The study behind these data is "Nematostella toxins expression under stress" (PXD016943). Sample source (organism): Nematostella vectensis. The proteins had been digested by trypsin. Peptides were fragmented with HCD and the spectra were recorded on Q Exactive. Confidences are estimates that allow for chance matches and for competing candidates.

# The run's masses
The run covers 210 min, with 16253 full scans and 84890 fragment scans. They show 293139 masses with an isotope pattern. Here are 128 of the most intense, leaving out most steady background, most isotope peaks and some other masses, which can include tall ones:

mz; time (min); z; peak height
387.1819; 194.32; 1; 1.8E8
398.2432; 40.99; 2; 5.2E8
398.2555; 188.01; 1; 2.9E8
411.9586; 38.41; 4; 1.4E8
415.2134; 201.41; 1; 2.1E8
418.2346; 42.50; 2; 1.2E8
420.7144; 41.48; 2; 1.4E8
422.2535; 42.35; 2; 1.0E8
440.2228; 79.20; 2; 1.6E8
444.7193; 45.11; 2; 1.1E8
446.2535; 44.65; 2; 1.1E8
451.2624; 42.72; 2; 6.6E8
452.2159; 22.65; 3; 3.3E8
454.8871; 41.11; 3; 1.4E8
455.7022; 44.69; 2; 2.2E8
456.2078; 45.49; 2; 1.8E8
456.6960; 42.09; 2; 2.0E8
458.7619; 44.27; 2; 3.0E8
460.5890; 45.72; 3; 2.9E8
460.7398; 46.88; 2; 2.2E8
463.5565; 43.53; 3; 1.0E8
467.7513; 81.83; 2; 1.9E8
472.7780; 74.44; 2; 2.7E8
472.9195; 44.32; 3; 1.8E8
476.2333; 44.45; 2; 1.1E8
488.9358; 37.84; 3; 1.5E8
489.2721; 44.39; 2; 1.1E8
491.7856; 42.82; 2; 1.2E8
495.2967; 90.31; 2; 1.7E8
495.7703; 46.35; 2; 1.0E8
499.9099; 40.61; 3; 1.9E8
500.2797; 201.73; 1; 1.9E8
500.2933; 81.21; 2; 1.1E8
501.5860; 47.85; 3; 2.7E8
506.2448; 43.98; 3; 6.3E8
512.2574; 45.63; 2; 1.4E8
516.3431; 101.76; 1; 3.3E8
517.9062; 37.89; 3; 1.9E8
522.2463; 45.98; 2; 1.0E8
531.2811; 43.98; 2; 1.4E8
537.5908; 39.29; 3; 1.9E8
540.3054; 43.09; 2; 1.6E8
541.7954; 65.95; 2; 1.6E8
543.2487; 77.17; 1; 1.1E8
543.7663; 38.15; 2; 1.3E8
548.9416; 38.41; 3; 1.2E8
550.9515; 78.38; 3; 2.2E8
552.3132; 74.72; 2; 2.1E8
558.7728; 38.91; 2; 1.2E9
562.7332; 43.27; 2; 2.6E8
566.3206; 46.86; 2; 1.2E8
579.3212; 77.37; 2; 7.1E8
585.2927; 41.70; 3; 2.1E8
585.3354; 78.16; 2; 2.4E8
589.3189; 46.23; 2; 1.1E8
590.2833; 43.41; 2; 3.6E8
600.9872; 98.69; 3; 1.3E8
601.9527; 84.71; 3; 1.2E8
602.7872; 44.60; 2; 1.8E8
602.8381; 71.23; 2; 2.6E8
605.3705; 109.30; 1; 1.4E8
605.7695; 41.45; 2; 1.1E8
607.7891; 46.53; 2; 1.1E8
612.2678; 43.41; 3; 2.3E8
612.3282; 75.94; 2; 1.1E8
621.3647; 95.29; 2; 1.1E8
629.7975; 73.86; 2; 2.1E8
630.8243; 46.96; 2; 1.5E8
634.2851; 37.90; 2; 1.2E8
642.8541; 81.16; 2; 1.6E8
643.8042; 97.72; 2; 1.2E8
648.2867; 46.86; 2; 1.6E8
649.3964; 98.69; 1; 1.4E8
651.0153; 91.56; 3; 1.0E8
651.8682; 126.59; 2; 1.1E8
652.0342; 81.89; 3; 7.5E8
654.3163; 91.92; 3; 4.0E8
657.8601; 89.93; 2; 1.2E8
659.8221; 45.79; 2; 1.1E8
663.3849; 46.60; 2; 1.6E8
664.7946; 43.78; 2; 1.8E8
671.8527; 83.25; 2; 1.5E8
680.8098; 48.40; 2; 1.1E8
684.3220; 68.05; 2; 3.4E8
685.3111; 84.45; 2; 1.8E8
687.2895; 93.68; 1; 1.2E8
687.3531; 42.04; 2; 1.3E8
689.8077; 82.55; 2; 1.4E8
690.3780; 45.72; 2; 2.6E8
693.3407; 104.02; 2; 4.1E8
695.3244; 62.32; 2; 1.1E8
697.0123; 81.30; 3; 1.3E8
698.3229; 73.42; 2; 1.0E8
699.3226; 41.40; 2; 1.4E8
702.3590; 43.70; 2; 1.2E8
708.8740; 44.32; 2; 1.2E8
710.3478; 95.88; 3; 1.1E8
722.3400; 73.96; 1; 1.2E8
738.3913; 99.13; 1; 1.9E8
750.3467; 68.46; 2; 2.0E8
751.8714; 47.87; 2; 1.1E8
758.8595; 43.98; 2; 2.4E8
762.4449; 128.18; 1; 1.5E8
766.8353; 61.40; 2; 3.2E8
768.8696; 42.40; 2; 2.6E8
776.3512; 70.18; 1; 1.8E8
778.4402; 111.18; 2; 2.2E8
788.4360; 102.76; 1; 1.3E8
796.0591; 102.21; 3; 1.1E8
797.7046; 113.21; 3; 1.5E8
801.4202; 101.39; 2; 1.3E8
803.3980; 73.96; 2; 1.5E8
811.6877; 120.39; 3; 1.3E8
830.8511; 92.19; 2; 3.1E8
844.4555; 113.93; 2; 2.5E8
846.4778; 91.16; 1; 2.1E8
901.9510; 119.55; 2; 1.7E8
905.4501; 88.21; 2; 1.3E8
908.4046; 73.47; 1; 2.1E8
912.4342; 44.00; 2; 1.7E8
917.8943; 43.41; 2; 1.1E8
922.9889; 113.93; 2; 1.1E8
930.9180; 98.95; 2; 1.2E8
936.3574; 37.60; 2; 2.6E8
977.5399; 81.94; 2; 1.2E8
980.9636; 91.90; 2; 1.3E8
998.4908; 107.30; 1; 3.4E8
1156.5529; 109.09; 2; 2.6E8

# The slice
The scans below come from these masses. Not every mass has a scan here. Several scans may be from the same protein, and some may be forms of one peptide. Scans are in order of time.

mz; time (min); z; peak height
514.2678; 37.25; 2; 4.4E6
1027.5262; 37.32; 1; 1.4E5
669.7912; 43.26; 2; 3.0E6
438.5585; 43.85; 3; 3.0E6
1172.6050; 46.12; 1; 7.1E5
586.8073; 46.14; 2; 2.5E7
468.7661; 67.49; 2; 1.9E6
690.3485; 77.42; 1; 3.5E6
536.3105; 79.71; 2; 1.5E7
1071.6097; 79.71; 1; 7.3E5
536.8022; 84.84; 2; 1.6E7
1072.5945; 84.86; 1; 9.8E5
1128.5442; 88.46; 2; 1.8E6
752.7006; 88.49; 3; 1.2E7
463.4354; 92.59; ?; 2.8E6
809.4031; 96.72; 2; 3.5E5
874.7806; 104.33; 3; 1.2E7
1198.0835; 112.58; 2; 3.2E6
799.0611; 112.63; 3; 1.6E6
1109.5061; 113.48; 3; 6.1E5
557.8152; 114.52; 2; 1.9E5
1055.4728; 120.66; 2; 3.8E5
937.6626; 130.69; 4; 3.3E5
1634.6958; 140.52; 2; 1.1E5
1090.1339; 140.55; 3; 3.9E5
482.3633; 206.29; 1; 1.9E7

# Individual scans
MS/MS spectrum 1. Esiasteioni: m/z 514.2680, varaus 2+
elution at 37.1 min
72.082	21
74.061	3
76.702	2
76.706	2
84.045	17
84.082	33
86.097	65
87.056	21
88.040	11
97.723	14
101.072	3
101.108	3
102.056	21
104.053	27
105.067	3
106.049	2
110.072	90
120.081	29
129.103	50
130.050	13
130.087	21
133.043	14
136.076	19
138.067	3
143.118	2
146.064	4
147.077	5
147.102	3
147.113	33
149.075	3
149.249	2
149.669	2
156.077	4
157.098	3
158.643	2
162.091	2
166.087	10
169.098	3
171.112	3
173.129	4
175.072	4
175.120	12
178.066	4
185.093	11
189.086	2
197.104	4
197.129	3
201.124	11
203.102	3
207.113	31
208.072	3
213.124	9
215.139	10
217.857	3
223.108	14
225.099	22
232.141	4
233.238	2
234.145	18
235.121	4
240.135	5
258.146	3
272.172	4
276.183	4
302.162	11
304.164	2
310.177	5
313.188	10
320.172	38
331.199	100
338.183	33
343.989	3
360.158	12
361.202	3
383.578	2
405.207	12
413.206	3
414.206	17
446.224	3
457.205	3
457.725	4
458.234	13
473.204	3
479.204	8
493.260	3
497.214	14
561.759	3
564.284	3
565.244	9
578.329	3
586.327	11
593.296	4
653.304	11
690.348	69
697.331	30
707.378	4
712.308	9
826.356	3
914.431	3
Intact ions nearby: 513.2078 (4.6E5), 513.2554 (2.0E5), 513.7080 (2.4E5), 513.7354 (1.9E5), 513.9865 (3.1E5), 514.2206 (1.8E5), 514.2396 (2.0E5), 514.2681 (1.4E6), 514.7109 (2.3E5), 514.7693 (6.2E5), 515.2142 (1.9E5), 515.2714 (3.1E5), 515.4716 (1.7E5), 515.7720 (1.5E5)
Matches: {"ISHPFDPSK": "very high, 99%"}
Protein: Calponin-homology (CH) domain-containing protein (NEMVEDRAFT_v1g239614, A7RNL3)
Fragment ions: 147.11 = y1; 234.15 = y2; 331.20 = y3; 446.22 = y4; 593.30 = y5; 690.35 = y6; 414.21 = y7++; 914.43 = y8; 457.73 = y8++; 201.12 = b2; 338.18 = b3; 697.33 = b6; 129.10 = y1-H2O; 130.09 = y1-NH3; 313.19 = y3-H2O; 320.17 = b3-H2O; 173.13 = a2; 157.10 = internal PS-CO; 185.09 = internal PS; 197.10 = internal SH-CO; 225.10 = internal SH; 235.12 = internal HP; 360.16 = internal PFD; 497.21 = internal HPFD; 84.08 = imm K-NH3; 86.10 = imm L/I; 88.04 = imm D; 101.11 = imm K; 110.07 = imm H; 120.08 = imm F

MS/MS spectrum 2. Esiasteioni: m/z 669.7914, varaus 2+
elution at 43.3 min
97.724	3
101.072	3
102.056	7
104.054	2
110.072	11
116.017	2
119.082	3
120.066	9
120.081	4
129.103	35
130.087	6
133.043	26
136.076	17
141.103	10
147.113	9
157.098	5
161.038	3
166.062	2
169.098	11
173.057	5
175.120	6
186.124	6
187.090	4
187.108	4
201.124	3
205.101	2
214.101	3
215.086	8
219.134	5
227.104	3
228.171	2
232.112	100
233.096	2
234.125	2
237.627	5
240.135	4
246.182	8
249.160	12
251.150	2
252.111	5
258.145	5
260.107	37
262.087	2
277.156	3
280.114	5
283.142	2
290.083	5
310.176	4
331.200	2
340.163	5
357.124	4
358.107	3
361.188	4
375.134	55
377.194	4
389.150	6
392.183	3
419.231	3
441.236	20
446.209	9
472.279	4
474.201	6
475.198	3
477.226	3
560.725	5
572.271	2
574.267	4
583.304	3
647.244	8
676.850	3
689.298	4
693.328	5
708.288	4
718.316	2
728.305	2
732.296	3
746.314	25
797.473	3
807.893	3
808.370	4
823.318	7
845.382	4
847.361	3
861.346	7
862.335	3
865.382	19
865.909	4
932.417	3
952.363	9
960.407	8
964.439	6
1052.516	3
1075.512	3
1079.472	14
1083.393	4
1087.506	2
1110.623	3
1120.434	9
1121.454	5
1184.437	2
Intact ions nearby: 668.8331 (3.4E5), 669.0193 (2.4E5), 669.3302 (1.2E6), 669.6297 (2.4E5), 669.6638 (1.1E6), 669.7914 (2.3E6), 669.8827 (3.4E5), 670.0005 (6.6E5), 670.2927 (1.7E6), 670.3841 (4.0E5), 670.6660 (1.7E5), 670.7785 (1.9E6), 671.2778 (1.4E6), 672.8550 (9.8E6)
Matches: {"C(+57.02)VDVGDGKC(+57.02)EVT": "very high, 99%"}
Protein: Calponin-homology (CH) domain-containing protein (NEMVEDRAFT_v1g239614, A7RNL3)
Fragment ions: 120.07 = y1; 219.13 = y2; 693.33 = y6; 865.38 = y8; 964.44 = y9; 1079.47 = y10; 260.11 = b2; 375.13 = b3; 474.20 = b4; 1120.43 = b10; 560.73 = b10++; 102.06 = y1-H2O; 201.12 = y2-H2O; 847.36 = y8-H2O; 357.12 = b3-H2O; 133.04 = a1; 232.11 = a2; 446.21 = a4; 129.10 = internal VG-CO; 157.10 = internal VG; 173.06 = internal GD; 186.12 = internal GK; 262.09 = internal C(+57.02)E-CO; 290.08 = internal C(+57.02)E; 389.15 = internal C(+57.02)EV; 475.20 = internal GKC(+57.02)E

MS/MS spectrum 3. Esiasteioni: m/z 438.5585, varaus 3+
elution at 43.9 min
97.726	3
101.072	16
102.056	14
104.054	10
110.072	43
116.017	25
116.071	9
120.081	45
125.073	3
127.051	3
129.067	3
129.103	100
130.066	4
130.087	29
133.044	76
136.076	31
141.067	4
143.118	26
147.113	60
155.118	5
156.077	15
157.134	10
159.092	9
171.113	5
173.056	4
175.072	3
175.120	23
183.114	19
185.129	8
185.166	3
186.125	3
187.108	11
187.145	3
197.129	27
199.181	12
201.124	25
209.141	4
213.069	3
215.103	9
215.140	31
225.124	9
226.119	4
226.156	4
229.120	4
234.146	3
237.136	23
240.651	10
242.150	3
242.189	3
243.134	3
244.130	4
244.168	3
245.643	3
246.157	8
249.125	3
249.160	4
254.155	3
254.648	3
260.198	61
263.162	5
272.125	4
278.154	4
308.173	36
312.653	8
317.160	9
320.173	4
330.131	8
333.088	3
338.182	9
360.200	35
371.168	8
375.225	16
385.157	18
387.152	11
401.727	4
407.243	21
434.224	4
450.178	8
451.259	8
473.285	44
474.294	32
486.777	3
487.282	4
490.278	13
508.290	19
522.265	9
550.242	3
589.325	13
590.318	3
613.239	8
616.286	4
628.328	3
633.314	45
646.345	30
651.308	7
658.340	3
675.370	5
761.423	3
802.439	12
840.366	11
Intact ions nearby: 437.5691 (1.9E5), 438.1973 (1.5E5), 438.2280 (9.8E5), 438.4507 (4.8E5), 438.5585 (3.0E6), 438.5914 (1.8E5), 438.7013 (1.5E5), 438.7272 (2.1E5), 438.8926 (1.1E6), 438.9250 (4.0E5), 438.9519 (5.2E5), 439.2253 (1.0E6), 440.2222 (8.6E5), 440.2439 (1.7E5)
Matches: {"AVHVTC(+57.02)GDVDIK": "very high, 99%"}
Protein: Calponin-homology (CH) domain-containing protein (NEMVEDRAFT_v1g239614, A7RNL3)
Fragment ions: 147.11 = y1; 260.20 = y2; 375.23 = y3; 474.29 = y4; 589.33 = y5; 646.35 = y6; 171.11 = b2; 308.17 = b3; 407.24 = b4; 508.29 = b5; 254.65 = b5++; 840.37 = b8; 129.10 = y1-H2O; 130.09 = y1-NH3; 242.19 = y2-H2O; 628.33 = y6-H2O; 490.28 = b5-H2O; 245.64 = b5-H2O++; 143.12 = a2; 272.13 = internal GDV; 320.17 = internal HVT-H2O; 330.13 = internal DVD; 333.09 = internal C(+57.02)GD; 338.18 = internal HVT; 387.15 = internal GDVD; 110.07 = imm H; 133.04 = imm C(cam)

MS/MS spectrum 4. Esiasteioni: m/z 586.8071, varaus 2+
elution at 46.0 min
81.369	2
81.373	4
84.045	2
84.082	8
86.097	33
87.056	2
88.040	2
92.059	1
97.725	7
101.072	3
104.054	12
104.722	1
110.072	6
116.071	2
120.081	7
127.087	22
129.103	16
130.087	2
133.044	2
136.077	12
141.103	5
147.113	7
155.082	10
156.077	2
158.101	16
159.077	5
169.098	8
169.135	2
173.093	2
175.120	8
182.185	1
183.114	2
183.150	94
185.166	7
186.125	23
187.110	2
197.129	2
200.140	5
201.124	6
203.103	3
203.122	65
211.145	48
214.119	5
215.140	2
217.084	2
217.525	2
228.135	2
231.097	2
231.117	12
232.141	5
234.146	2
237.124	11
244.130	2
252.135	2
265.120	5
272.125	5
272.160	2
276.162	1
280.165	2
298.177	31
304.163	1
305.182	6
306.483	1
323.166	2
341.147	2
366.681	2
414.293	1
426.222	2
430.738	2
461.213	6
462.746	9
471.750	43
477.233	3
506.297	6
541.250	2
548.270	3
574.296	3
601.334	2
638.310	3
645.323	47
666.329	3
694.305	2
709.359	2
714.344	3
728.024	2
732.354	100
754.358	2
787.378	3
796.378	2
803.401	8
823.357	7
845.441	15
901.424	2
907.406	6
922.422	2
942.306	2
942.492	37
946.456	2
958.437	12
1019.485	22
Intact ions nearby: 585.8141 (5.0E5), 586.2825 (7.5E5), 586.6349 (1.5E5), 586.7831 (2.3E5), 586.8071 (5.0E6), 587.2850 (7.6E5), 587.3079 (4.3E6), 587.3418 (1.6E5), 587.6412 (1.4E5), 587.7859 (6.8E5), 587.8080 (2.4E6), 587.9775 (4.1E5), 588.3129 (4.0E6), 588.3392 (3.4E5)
Matches: {"MVPISPAGDASK": "very high, 99%"}
Protein: Calponin-homology (CH) domain-containing protein (NEMVEDRAFT_v1g239614, A7RNL3)
Fragment ions: 147.11 = y1; 234.15 = y2; 305.18 = y3; 477.23 = y5; 548.27 = y6; 645.32 = y7; 323.17 = y7++; 732.35 = y8; 366.68 = y8++; 845.44 = y9; 942.49 = y10; 471.75 = y10++; 231.12 = b2; 129.10 = y1-H2O; 130.09 = y1-NH3; 714.34 = y8-H2O; 462.75 = y10-H2O++; 203.12 = a2; 141.10 = internal PA-CO; 159.08 = internal AS; 169.10 = internal PA; 169.14 = internal VP-CO; 183.11 = internal IS-H2O; 183.15 = internal PI-CO; 197.13 = internal VP; 201.12 = internal IS; 211.15 = internal PI; 280.17 = internal PIS-H2O; 298.18 = internal PIS; 341.15 = internal PAGD; 84.08 = imm K-NH3; 86.10 = imm L/I; 88.04 = imm D; 104.05 = imm M

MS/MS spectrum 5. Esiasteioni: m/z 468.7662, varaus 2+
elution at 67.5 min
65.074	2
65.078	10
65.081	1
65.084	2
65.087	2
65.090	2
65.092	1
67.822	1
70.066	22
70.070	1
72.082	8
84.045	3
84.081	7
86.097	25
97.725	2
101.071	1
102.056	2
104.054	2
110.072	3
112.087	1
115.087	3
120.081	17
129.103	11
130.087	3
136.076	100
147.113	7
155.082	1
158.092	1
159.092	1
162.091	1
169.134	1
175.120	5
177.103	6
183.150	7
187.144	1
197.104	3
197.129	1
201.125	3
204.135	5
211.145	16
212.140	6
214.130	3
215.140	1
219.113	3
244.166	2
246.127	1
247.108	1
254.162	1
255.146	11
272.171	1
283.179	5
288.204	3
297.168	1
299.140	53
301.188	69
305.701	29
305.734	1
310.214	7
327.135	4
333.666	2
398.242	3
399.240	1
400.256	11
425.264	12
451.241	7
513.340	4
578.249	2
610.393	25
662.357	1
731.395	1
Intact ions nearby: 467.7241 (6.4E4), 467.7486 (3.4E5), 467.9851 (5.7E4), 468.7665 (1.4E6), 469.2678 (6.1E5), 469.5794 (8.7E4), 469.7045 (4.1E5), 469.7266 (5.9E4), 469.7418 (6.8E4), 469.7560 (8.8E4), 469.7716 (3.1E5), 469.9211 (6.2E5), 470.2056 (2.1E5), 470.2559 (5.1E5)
Matches: {"YYPLVPGK": "very high, 99%"}
Protein: Calponin-homology (CH) domain-containing protein (NEMVEDRAFT_v1g239614, A7RNL3)
Fragment ions: 147.11 = y1; 204.14 = y2; 301.19 = y3; 400.26 = y4; 513.34 = y5; 610.39 = y6; 305.70 = y6++; 327.14 = b2; 129.10 = y1-H2O; 130.09 = y1-NH3; 283.18 = y3-H2O; 299.14 = a2; 155.08 = internal PG; 169.13 = internal VP-CO; 183.15 = internal PL-CO; 197.13 = internal VP; 211.15 = internal PL; 310.21 = internal PLV; 70.07 = imm P; 72.08 = imm V; 84.08 = imm K-NH3; 86.10 = imm L/I; 136.08 = imm Y

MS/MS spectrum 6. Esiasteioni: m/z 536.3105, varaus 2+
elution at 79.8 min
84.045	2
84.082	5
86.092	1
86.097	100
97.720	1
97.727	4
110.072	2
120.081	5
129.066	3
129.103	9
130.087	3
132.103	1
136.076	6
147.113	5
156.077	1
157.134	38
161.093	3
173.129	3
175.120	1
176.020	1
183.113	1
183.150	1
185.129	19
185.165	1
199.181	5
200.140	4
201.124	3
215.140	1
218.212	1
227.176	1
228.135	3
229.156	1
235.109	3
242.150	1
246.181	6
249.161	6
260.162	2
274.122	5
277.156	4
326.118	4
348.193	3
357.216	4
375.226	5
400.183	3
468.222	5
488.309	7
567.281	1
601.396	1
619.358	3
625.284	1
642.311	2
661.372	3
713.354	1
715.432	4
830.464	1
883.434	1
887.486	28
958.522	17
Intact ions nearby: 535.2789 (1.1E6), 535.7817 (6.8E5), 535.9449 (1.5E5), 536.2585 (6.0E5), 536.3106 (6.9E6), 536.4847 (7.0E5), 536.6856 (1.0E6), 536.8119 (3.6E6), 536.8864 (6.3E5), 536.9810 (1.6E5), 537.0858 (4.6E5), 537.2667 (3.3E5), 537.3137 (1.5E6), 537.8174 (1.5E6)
Matches: {"LAGDNLLEVK": "very high, 99%"}
Protein: Calponin-homology (CH) domain-containing protein (NEMVEDRAFT_v1g239614, A7RNL3)
Fragment ions: 147.11 = y1; 246.18 = y2; 375.23 = y3; 488.31 = y4; 601.40 = y5; 715.43 = y6; 830.46 = y7; 887.49 = y8; 958.52 = y9; 185.13 = b2; 242.15 = b3; 129.10 = y1-H2O; 130.09 = y1-NH3; 229.16 = y2-NH3; 357.22 = y3-H2O; 567.28 = b6-NH3; 157.13 = a2; 129.07 = internal AG; 199.18 = internal LL-CO; 200.14 = internal NL-CO; 227.18 = internal LL; 228.14 = internal NL; 400.18 = internal GDNL; 84.05 = imm E-H2O; 84.08 = imm K-NH3; 86.10 = imm L/I

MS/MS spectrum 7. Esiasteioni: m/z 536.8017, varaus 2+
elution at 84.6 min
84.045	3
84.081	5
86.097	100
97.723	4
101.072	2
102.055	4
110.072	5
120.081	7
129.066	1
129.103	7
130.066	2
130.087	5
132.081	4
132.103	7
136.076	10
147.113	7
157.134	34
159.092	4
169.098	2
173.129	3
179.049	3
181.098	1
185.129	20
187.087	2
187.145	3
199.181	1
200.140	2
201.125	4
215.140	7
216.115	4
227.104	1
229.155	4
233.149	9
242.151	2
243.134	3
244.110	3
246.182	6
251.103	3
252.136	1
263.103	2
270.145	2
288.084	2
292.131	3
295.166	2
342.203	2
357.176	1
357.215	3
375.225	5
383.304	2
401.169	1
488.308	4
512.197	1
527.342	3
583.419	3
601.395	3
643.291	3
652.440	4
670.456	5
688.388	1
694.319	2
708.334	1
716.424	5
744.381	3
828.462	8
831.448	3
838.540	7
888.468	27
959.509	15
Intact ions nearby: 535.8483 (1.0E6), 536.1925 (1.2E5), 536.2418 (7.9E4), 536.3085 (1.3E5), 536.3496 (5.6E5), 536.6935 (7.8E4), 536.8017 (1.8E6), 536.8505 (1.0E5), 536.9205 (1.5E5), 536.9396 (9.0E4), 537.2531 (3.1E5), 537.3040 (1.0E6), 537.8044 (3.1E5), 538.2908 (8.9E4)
Compared with scan 6, this peptide measures about 0.98 Da heavier. Recurring here: scan 6's b2, b3, y1, y2, y3, y4 and y5. Moved by the same mass: scan 6's y6 to 716.42, y7 to 831.45, y8 to 888.47, y9 to 959.51.
Matches: {"LAGDN(+0.98)LLEVK": "very high, 99%"}
Protein: Calponin-homology (CH) domain-containing protein (NEMVEDRAFT_v1g239614, A7RNL3)
Fragment ions: 147.11 = y1; 246.18 = y2; 375.23 = y3; 488.31 = y4; 601.40 = y5; 716.42 = y6; 831.45 = y7; 888.47 = y8; 959.51 = y9; 185.13 = b2; 242.15 = b3; 357.18 = b4; 129.10 = y1-H2O; 130.09 = y1-NH3; 229.16 = y2-NH3; 357.22 = y3-H2O; 157.13 = a2; 101.07 = internal AG-CO; 129.07 = internal AG; 215.14 = internal LE-CO; 243.13 = internal LE; 288.08 = internal GDN(+0.98); 342.20 = internal N(+0.98)LL; 401.17 = internal GDN(+0.98)L; 84.05 = imm E-H2O; 84.08 = imm K-NH3; 86.10 = imm L/I; 102.06 = imm E

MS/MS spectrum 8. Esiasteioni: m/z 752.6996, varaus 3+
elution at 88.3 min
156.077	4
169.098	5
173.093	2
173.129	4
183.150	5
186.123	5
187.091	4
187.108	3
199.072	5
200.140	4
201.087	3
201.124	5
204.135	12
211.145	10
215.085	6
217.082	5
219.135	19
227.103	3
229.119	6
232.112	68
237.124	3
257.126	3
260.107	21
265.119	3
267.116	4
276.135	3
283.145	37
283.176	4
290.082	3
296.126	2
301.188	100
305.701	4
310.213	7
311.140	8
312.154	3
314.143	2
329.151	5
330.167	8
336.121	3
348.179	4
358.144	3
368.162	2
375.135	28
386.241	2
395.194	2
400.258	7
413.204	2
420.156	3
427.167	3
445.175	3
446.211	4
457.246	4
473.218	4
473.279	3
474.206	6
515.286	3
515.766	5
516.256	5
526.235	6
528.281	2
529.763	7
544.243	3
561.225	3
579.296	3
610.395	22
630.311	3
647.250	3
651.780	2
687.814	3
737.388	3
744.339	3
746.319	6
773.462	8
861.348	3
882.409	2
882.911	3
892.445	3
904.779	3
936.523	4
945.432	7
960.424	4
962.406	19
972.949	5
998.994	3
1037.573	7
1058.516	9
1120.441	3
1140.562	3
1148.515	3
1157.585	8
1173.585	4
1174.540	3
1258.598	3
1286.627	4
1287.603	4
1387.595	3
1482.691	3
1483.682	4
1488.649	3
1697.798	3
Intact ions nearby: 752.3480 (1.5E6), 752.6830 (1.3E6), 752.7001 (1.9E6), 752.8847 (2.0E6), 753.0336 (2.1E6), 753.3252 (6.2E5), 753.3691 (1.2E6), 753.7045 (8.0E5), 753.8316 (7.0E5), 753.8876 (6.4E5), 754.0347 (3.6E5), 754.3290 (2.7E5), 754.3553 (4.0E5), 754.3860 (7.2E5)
Compared with scan 2, the neutral mass is about 917.51 Da heavier. Recurring here: scan 2's b2, b3, b4 and b10. Moved by the same mass: scan 2's y1 to 1037.57 (y9 here).
Matches: {"C(+57.02)VDVGDGKC(+57.02)EVTYYPLVPGK": "very high, 99%"}
Protein: Calponin-homology (CH) domain-containing protein (NEMVEDRAFT_v1g239614, A7RNL3)
Fragment ions: 204.14 = y2; 301.19 = y3; 400.26 = y4; 610.40 = y6; 305.70 = y6++; 773.46 = y7; 936.52 = y8; 1037.57 = y9; 998.99 = y18++; 260.11 = b2; 375.14 = b3; 474.21 = b4; 1120.44 = b10; 186.12 = y2-H2O; 187.11 = y2-NH3; 283.18 = y3-H2O; 651.78 = b12-H2O++; 232.11 = a2; 446.21 = a4; 173.13 = internal VT-CO; 183.15 = internal PL-CO; 201.12 = internal VT; 211.15 = internal PL; 229.12 = internal EV; 237.12 = internal TY-CO; 265.12 = internal TY; 290.08 = internal C(+57.02)E; 310.21 = internal PLV; 312.15 = internal EVT-H2O; 330.17 = internal EVT; 473.28 = internal YPLV

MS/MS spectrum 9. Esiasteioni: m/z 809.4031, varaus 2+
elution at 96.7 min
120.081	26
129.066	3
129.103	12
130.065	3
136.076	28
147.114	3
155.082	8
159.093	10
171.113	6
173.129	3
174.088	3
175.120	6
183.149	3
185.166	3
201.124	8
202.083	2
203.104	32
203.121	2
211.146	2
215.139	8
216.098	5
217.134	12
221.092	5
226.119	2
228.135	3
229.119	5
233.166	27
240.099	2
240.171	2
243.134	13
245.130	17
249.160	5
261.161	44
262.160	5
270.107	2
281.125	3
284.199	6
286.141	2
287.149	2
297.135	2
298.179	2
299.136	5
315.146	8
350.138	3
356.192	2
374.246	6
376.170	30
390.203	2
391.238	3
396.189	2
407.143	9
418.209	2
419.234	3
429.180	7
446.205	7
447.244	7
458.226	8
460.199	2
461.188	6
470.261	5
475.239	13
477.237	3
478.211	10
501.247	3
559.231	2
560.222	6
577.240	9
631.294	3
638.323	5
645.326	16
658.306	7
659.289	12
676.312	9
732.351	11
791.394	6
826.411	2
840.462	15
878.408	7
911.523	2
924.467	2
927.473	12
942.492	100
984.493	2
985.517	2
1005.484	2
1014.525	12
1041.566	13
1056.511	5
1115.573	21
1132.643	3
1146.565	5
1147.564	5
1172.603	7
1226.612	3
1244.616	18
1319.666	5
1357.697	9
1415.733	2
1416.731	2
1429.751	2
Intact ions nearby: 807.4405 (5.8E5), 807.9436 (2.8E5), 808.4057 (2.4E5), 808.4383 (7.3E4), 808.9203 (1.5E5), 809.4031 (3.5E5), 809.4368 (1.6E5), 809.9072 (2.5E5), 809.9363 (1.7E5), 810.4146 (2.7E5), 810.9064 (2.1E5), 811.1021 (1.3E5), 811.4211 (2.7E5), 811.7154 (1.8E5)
Compared with scan 4, this peptide measures about 445.19 Da heavier. Recurring here: scan 4's y1, y5, y7, y8 and y10. Shifted by that mass: scan 4's b2 to 676.31 (b6 here).
Matches: {"NSPFMVPISPAGDASK": "very high, 99%"}
Protein: Calponin-homology (CH) domain-containing protein (NEMVEDRAFT_v1g239614, A7RNL3)
Fragment ions: 147.11 = y1; 477.24 = y5; 645.33 = y7; 732.35 = y8; 942.49 = y10; 1041.57 = y11; 1172.60 = y12; 1319.67 = y13; 1416.73 = y14; 202.08 = b2; 299.14 = b3; 446.21 = b4; 577.24 = b5; 676.31 = b6; 129.10 = y1-H2O; 460.20 = y5-NH3; 924.47 = y10-H2O; 281.13 = b3-H2O; 429.18 = b4-NH3; 559.23 = b5-H2O; 560.22 = b5-NH3; 658.31 = b6-H2O; 659.29 = b6-NH3; 174.09 = a2; 418.21 = a4; 226.12 = internal PAG; 298.18 = internal PIS; 376.17 = internal PFM; 475.24 = internal PFMV; 120.08 = imm F

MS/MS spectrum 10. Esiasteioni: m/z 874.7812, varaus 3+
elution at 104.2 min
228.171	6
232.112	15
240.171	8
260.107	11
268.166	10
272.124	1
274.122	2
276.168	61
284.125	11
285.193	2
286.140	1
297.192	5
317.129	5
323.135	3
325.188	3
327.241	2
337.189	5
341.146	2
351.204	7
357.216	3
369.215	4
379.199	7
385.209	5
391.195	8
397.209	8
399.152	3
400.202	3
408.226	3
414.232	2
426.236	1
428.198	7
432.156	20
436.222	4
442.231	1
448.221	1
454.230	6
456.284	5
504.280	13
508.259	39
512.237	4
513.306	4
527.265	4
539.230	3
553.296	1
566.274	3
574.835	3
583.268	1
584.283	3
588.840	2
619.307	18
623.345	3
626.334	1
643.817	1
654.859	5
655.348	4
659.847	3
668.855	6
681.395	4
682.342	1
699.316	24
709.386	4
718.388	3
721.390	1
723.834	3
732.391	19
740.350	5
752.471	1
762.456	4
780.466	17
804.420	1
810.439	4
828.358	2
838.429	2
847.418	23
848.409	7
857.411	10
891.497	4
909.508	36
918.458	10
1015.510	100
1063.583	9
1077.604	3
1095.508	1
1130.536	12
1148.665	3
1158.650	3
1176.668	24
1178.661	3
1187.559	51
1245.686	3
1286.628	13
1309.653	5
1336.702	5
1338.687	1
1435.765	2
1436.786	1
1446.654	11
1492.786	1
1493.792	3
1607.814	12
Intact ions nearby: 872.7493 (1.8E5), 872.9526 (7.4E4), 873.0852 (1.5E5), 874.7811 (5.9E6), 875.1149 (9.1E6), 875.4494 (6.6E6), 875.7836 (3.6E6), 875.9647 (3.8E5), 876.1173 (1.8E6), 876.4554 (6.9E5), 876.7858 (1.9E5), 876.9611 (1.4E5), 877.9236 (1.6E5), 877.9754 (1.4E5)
Matches: {"VKVEGPGIEPGIC(+57.02)VGDPADIDIDTR": "very high, 99%"}
Protein: Calponin-homology (CH) domain-containing protein (NEMVEDRAFT_v1g239614, A7RNL3)
Fragment ions: 276.17 = y2; 391.20 = y3; 504.28 = y4; 619.31 = y5; 732.39 = y6; 847.42 = y7; 918.46 = y8; 1015.51 = y9; 508.26 = y9++; 1130.54 = y10; 1187.56 = y11; 1286.63 = y12; 643.82 = y12++; 1446.65 = y13; 723.83 = y13++; 857.41 = y16++; 228.17 = b2; 327.24 = b3; 456.28 = b4; 513.31 = b5; 780.47 = b8; 909.51 = b9; 1063.58 = b11; 1176.67 = b12; 588.84 = b12++; 1336.70 = b13; 668.86 = b13++; 1435.77 = b14; 718.39 = b14++; 1492.79 = b15; 1607.81 = b16; 804.42 = b16++; 848.41 = y16-H2O++; 325.19 = b7-H2O++; 762.46 = b8-H2O; 891.50 = b9-H2O; 1158.65 = b12-H2O; 659.85 = b13-H2O++; 709.39 = b14-H2O++; 752.47 = a8; 1148.67 = a12; 232.11 = internal C(+57.02)V-CO; 260.11 = internal C(+57.02)V; 268.17 = internal PGI; 272.12 = internal VGD; 274.12 = internal IC(+57.02); 284.13 = internal EGP; 286.14 = internal VEG; 317.13 = internal C(+57.02)VG; 341.15 = internal EGPG; 357.22 = internal KVE; 397.21 = internal PGIE; 399.15 = internal DPAD; 428.20 = internal PGIC(+57.02); 432.16 = internal C(+57.02)VGD; 512.24 = internal PADID; 527.27 = internal PGIC(+57.02)V

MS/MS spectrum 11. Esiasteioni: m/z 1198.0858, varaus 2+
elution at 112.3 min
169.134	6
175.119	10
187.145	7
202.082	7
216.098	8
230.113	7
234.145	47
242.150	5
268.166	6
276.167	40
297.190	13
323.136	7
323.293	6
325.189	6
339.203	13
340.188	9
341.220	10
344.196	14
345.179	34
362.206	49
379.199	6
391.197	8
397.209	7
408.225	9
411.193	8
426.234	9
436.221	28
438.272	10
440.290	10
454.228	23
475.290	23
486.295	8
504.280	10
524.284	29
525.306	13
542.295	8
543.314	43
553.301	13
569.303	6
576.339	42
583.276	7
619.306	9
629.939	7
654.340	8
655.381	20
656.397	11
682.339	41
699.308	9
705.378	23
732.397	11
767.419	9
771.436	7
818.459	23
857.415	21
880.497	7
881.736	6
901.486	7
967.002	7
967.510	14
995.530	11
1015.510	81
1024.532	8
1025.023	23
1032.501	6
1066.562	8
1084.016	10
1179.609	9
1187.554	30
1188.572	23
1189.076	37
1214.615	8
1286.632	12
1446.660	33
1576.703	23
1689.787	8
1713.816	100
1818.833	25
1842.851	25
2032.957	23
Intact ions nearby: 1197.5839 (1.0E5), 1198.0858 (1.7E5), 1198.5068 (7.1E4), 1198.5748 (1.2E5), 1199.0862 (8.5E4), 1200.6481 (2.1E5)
Against scan 10, this peptide measures about 227.16 Da lighter. Recurring here: scan 10's y4, y5, y6, y9, y11, y12, y13 and y16++. Moved by the same mass: that scan's b8 to 553.30 (b6 here), b9 to 682.34 (b7 here).
Matches: {"VEGPGIEPGIC(+57.02)VGDPADIDIDTR": "very high, 99%"}
Protein: Calponin-homology (CH) domain-containing protein (NEMVEDRAFT_v1g239614, A7RNL3)
Fragment ions: 175.12 = y1; 276.17 = y2; 391.20 = y3; 504.28 = y4; 619.31 = y5; 732.40 = y6; 1015.51 = y9; 1187.55 = y11; 1286.63 = y12; 1446.66 = y13; 1713.82 = y16; 857.42 = y16++; 1842.85 = y17; 1084.02 = y21++; 553.30 = b6; 682.34 = b7; 525.31 = a6; 1189.08 = precursor-H2O++; 268.17 = internal PGI; 325.19 = internal GPGI; 340.19 = internal IEP; 397.21 = internal PGIE

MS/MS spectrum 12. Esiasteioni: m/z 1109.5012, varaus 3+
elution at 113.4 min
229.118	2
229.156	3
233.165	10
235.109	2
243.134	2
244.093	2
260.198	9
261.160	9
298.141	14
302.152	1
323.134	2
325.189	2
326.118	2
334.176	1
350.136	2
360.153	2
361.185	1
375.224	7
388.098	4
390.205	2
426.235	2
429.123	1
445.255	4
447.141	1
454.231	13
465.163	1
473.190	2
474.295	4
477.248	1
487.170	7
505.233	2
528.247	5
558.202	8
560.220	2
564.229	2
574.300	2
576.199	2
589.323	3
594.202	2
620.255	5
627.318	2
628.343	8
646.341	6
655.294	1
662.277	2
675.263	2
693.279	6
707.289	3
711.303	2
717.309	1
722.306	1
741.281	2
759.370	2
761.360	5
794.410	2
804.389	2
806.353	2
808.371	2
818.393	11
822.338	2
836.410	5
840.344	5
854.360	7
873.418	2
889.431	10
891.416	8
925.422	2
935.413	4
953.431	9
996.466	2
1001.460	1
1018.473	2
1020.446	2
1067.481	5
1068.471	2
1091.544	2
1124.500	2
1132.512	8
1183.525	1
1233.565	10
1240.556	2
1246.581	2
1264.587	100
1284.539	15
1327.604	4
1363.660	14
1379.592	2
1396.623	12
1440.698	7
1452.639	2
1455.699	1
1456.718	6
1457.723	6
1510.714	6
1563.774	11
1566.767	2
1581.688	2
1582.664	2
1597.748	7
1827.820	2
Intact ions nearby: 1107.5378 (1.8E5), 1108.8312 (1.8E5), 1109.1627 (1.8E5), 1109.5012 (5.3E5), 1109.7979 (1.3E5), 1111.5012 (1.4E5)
Matches: {"GPGLEPEGVC(+57.02)AGC(+57.02)PAEFTVYTNEAGDGDVDIK selected as M+2": "very high, 99%"}
Protein: Calponin-homology (CH) domain-containing protein (NEMVEDRAFT_v1g239614, A7RNL3)
Fragment ions: 260.20 = y2; 375.22 = y3; 474.30 = y4; 589.32 = y5; 646.34 = y6; 761.36 = y7; 818.39 = y8; 889.43 = y9; 1018.47 = y10; 1132.51 = y11; 1233.57 = y12; 1396.62 = y13; 325.19 = b4; 454.23 = b5; 836.41 = b9; 1067.48 = b11; 1124.50 = b12; 1284.54 = b13; 1452.64 = b15; 1581.69 = b16; 1001.46 = y10-NH3; 1379.59 = y13-NH3; 426.24 = a5; 244.09 = internal AGD; 298.14 = internal PAE

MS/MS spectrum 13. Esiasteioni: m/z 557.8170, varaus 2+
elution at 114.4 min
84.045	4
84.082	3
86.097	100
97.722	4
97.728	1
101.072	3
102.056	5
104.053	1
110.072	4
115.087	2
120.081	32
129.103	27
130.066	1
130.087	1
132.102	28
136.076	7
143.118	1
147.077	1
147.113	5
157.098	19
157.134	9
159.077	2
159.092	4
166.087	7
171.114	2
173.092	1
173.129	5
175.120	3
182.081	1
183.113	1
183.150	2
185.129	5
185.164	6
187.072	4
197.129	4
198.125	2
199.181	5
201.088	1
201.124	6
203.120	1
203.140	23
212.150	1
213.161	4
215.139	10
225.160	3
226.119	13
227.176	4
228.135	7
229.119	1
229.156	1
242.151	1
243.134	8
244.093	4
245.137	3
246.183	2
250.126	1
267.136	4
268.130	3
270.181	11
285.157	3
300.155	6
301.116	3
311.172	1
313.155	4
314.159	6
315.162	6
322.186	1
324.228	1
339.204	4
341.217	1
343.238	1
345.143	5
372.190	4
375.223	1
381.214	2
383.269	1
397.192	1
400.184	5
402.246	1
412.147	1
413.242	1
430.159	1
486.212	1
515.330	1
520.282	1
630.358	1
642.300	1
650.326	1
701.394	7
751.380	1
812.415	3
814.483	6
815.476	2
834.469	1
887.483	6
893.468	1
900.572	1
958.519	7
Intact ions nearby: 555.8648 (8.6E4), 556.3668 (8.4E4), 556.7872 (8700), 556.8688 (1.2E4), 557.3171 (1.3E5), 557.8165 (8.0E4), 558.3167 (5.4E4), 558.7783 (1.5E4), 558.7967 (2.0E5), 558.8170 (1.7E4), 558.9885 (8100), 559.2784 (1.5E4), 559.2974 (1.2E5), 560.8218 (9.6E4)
Matches: {"(+43.01)-LAGDNLLEVK": "low, 40%", "other": "low, 60%"}
Protein: Calponin-homology (CH) domain-containing protein (NEMVEDRAFT_v1g239614, A7RNL3), if the peptide is right
Fragment ions: 147.11 = y1; 246.18 = y2; 375.22 = y3; 887.48 = y8; 958.52 = y9; 157.10 = b1; 228.14 = b2; 285.16 = b3; 400.18 = b4; 130.09 = y1-NH3; 229.16 = y2-NH3; 129.10 = a1; 372.19 = a4; 244.09 = internal AGD; 84.05 = imm E-H2O; 84.08 = imm K-NH3; 86.10 = imm L/I; 102.06 = imm E

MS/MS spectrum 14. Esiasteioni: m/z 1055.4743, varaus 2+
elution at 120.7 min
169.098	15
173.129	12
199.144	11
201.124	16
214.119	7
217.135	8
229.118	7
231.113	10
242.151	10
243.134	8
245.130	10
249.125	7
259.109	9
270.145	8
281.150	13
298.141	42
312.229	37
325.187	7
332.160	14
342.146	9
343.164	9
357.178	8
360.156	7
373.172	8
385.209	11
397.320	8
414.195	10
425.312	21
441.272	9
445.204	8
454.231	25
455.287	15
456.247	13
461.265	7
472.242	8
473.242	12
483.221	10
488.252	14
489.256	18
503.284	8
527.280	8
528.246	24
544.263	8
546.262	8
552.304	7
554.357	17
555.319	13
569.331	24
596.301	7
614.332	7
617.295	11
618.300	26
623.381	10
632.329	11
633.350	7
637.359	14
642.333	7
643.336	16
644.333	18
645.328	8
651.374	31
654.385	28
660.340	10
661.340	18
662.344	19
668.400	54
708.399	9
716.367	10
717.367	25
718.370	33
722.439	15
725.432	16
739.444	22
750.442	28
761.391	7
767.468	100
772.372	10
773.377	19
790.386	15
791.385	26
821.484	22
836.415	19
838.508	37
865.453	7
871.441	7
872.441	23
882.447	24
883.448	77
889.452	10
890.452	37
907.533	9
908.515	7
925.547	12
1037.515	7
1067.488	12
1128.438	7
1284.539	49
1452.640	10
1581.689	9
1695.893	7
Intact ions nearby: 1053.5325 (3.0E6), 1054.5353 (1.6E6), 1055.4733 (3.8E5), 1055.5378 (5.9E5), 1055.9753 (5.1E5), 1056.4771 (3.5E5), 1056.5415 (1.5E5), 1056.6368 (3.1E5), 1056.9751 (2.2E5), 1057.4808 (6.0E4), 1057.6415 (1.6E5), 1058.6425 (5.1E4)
Matches: {"GPGLEPEGVC(+57.02)AGC(+57.02)PAEFTVY": "moderate, 80%", "other": "very low, 20%"}
Protein: Calponin-homology (CH) domain-containing protein (NEMVEDRAFT_v1g239614, A7RNL3), if the peptide is right
Fragment ions: 281.15 = y2; 325.19 = b4; 454.23 = b5; 836.42 = b9; 1067.49 = b11; 1284.54 = b13; 1452.64 = b15; 1581.69 = b16

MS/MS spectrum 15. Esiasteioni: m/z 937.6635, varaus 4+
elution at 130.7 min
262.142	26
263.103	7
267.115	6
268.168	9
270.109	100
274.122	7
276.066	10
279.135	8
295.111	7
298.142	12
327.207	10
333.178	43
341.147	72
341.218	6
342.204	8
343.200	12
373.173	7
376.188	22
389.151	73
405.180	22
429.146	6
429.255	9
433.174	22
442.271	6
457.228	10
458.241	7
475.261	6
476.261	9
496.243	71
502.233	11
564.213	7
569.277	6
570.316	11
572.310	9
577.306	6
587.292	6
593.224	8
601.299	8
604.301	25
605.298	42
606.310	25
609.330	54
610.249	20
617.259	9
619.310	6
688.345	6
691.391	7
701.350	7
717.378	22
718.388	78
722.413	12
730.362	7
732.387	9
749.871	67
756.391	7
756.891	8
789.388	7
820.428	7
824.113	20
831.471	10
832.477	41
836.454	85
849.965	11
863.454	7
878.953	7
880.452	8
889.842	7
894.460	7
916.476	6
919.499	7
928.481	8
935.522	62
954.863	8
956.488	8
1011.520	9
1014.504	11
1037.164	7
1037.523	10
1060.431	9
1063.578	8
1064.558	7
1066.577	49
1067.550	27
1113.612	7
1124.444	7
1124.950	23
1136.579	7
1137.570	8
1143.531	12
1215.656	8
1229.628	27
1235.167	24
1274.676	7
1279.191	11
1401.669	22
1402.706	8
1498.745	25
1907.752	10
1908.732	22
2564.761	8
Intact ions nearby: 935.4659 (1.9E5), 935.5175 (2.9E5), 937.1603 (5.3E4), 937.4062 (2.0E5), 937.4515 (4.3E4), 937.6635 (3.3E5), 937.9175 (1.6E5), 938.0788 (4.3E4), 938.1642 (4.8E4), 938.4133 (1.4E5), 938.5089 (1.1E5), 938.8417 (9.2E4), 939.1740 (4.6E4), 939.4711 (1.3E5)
Matches: {"IDC(+57.02)IDNGDGSC(+57.02)DVHYWPNEPGDYMVNILYADK selected as M+2": "low, 50%", "IDC(+57.02)IDN(+0.98)GDGSC(+57.02)DVHYWPNEPGDYMVNILYADK selected as M+1": "low, 40%"}
Deamidation and a 13C precursor both add about 1 Da.
Protein: Calponin-homology (CH) domain-containing protein (NEMVEDRAFT_v1g239614, A7RNL3)
Fragment ions (top candidate): 262.14 = y2; 333.18 = y3; 496.24 = y4; 609.33 = y5; 722.41 = y6; 836.45 = y7; 935.52 = y8; 1066.58 = y9; 1229.63 = y10; 1401.67 = y12; 701.35 = y12++; 1498.75 = y13; 749.87 = y13++; 389.15 = b3; 502.23 = b4; 617.26 = b5; 1907.75 = b16; 1124.44 = b19++; 606.31 = y10-H2O++; 270.11 = internal PGD; 341.15 = internal PNE; 341.22 = internal NIL; 433.17 = internal PGDY; 564.21 = internal PGDYM; 610.25 = internal PNEPGD; 1124.95 = b19++ isotope

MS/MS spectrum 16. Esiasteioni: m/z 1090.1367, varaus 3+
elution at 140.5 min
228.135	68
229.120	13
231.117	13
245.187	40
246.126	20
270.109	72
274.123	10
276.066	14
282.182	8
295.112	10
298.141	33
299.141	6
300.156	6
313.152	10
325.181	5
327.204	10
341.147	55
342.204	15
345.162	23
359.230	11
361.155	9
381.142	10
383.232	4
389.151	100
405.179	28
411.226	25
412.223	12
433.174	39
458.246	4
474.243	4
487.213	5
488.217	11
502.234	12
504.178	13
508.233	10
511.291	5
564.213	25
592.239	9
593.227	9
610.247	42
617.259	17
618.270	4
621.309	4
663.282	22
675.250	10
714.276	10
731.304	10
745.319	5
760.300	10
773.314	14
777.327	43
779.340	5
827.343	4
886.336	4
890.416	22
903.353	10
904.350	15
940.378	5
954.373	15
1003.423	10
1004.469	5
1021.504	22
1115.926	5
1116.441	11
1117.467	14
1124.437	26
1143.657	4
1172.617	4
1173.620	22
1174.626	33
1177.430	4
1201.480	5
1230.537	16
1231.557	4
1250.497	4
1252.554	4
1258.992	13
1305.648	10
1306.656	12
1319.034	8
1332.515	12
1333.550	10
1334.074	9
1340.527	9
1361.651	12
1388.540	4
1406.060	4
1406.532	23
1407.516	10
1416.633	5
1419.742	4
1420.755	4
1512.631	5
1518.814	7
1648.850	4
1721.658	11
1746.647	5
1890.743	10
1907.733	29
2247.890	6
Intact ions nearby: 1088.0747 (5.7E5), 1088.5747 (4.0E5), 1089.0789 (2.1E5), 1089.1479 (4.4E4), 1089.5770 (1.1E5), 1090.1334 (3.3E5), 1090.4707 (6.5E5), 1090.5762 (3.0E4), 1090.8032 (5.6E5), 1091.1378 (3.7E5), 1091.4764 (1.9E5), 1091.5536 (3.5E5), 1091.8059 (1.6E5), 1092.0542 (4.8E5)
Matches: {"IDC(+57.02)IDNGDGSC(+57.02)DVHYWPNEPGDYMVNIL": "very high, 99%"}
Protein: Calponin-homology (CH) domain-containing protein (NEMVEDRAFT_v1g239614, A7RNL3)
Fragment ions: 245.19 = y2; 359.23 = y3; 1021.50 = y9; 1361.65 = y12; 229.12 = b2; 389.15 = b3; 502.23 = b4; 617.26 = b5; 731.30 = b6; 903.35 = b8; 1721.66 = b15; 1907.73 = b16; 954.37 = b16++; 2247.89 = b19; 1124.44 = b19++; 1201.48 = b21++; 1258.99 = b22++; 1340.53 = b23++; 1406.06 = b24++; 342.20 = y3-NH3; 1004.47 = y9-NH3; 714.28 = b6-NH3; 886.34 = b8-NH3; 1115.93 = b19-NH3++; 361.16 = a3; 474.24 = a4; 270.11 = internal PGD; 327.20 = internal VNI; 341.15 = internal PNE; 345.16 = internal MVN; 433.17 = internal PGDY; 458.25 = internal MVNI; 487.21 = internal HYW; 504.18 = internal DC(+57.02)ID; 564.21 = internal PGDYM; 610.25 = internal PNEPGD; 663.28 = internal PGDYMV

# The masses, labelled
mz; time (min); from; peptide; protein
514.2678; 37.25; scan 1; ISHPFDPSK; Calponin-homology (CH) domain-containing protein (A7RNL3)
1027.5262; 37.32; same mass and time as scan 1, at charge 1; ISHPFDPSK; Calponin-homology (CH) domain-containing protein (A7RNL3)
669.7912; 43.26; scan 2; C(+57.02)VDVGDGKC(+57.02)EVT; Calponin-homology (CH) domain-containing protein (A7RNL3)
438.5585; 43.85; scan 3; AVHVTC(+57.02)GDVDIK; Calponin-homology (CH) domain-containing protein (A7RNL3)
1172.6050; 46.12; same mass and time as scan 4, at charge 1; MVPISPAGDASK; Calponin-homology (CH) domain-containing protein (A7RNL3)
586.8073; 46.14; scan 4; MVPISPAGDASK; Calponin-homology (CH) domain-containing protein (A7RNL3)
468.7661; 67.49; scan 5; YYPLVPGK; Calponin-homology (CH) domain-containing protein (A7RNL3)
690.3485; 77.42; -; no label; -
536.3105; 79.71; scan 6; LAGDNLLEVK; Calponin-homology (CH) domain-containing protein (A7RNL3)
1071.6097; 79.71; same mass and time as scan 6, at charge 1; LAGDNLLEVK; Calponin-homology (CH) domain-containing protein (A7RNL3)
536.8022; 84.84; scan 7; LAGDN(+0.98)LLEVK; Calponin-homology (CH) domain-containing protein (A7RNL3)
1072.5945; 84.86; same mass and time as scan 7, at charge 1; LAGDN(+0.98)LLEVK; Calponin-homology (CH) domain-containing protein (A7RNL3)
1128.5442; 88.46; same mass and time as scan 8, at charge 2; C(+57.02)VDVGDGKC(+57.02)EVTYYPLVPGK; Calponin-homology (CH) domain-containing protein (A7RNL3)
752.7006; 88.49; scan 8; C(+57.02)VDVGDGKC(+57.02)EVTYYPLVPGK; Calponin-homology (CH) domain-containing protein (A7RNL3)
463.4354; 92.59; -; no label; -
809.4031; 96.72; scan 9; NSPFMVPISPAGDASK; Calponin-homology (CH) domain-containing protein (A7RNL3)
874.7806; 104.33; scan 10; VKVEGPGIEPGIC(+57.02)VGDPADIDIDTR; Calponin-homology (CH) domain-containing protein (A7RNL3)
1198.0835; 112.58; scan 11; VEGPGIEPGIC(+57.02)VGDPADIDIDTR; Calponin-homology (CH) domain-containing protein (A7RNL3)
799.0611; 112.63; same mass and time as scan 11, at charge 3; VEGPGIEPGIC(+57.02)VGDPADIDIDTR; Calponin-homology (CH) domain-containing protein (A7RNL3)
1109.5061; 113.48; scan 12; GPGLEPEGVC(+57.02)AGC(+57.02)PAEFTVYTNEAGDGDVDIK selected as M+2; Calponin-homology (CH) domain-containing protein (A7RNL3)
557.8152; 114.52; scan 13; (+43.01)-LAGDNLLEVK (only a guess); Calponin-homology (CH) domain-containing protein (A7RNL3), if the peptide is right
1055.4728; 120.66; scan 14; GPGLEPEGVC(+57.02)AGC(+57.02)PAEFTVY (uncertain); Calponin-homology (CH) domain-containing protein (A7RNL3), if the peptide is right
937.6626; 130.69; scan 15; IDC(+57.02)IDNGDGSC(+57.02)DVHYWPNEPGDYMVNILYADK selected as M+2 (uncertain); Calponin-homology (CH) domain-containing protein (A7RNL3)
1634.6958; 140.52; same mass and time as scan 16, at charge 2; IDC(+57.02)IDNGDGSC(+57.02)DVHYWPNEPGDYMVNIL; Calponin-homology (CH) domain-containing protein (A7RNL3)
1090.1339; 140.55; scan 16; IDC(+57.02)IDNGDGSC(+57.02)DVHYWPNEPGDYMVNIL; Calponin-homology (CH) domain-containing protein (A7RNL3)
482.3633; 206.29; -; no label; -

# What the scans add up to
- Scans 1, 2, 3, 4, 5, 6, 7, 8, 9, 10, 11, 12, 15 and 16: 13 peptides of Calponin-homology (CH) domain-containing protein (NEMVEDRAFT_v1g239614, A7RNL3). These scans cover residues 1052-1071, 1073-1100, 1105-1136, 1239-1270 and 1281-1324 of its 3367 residues. Scans 13 and 14 may belong here too.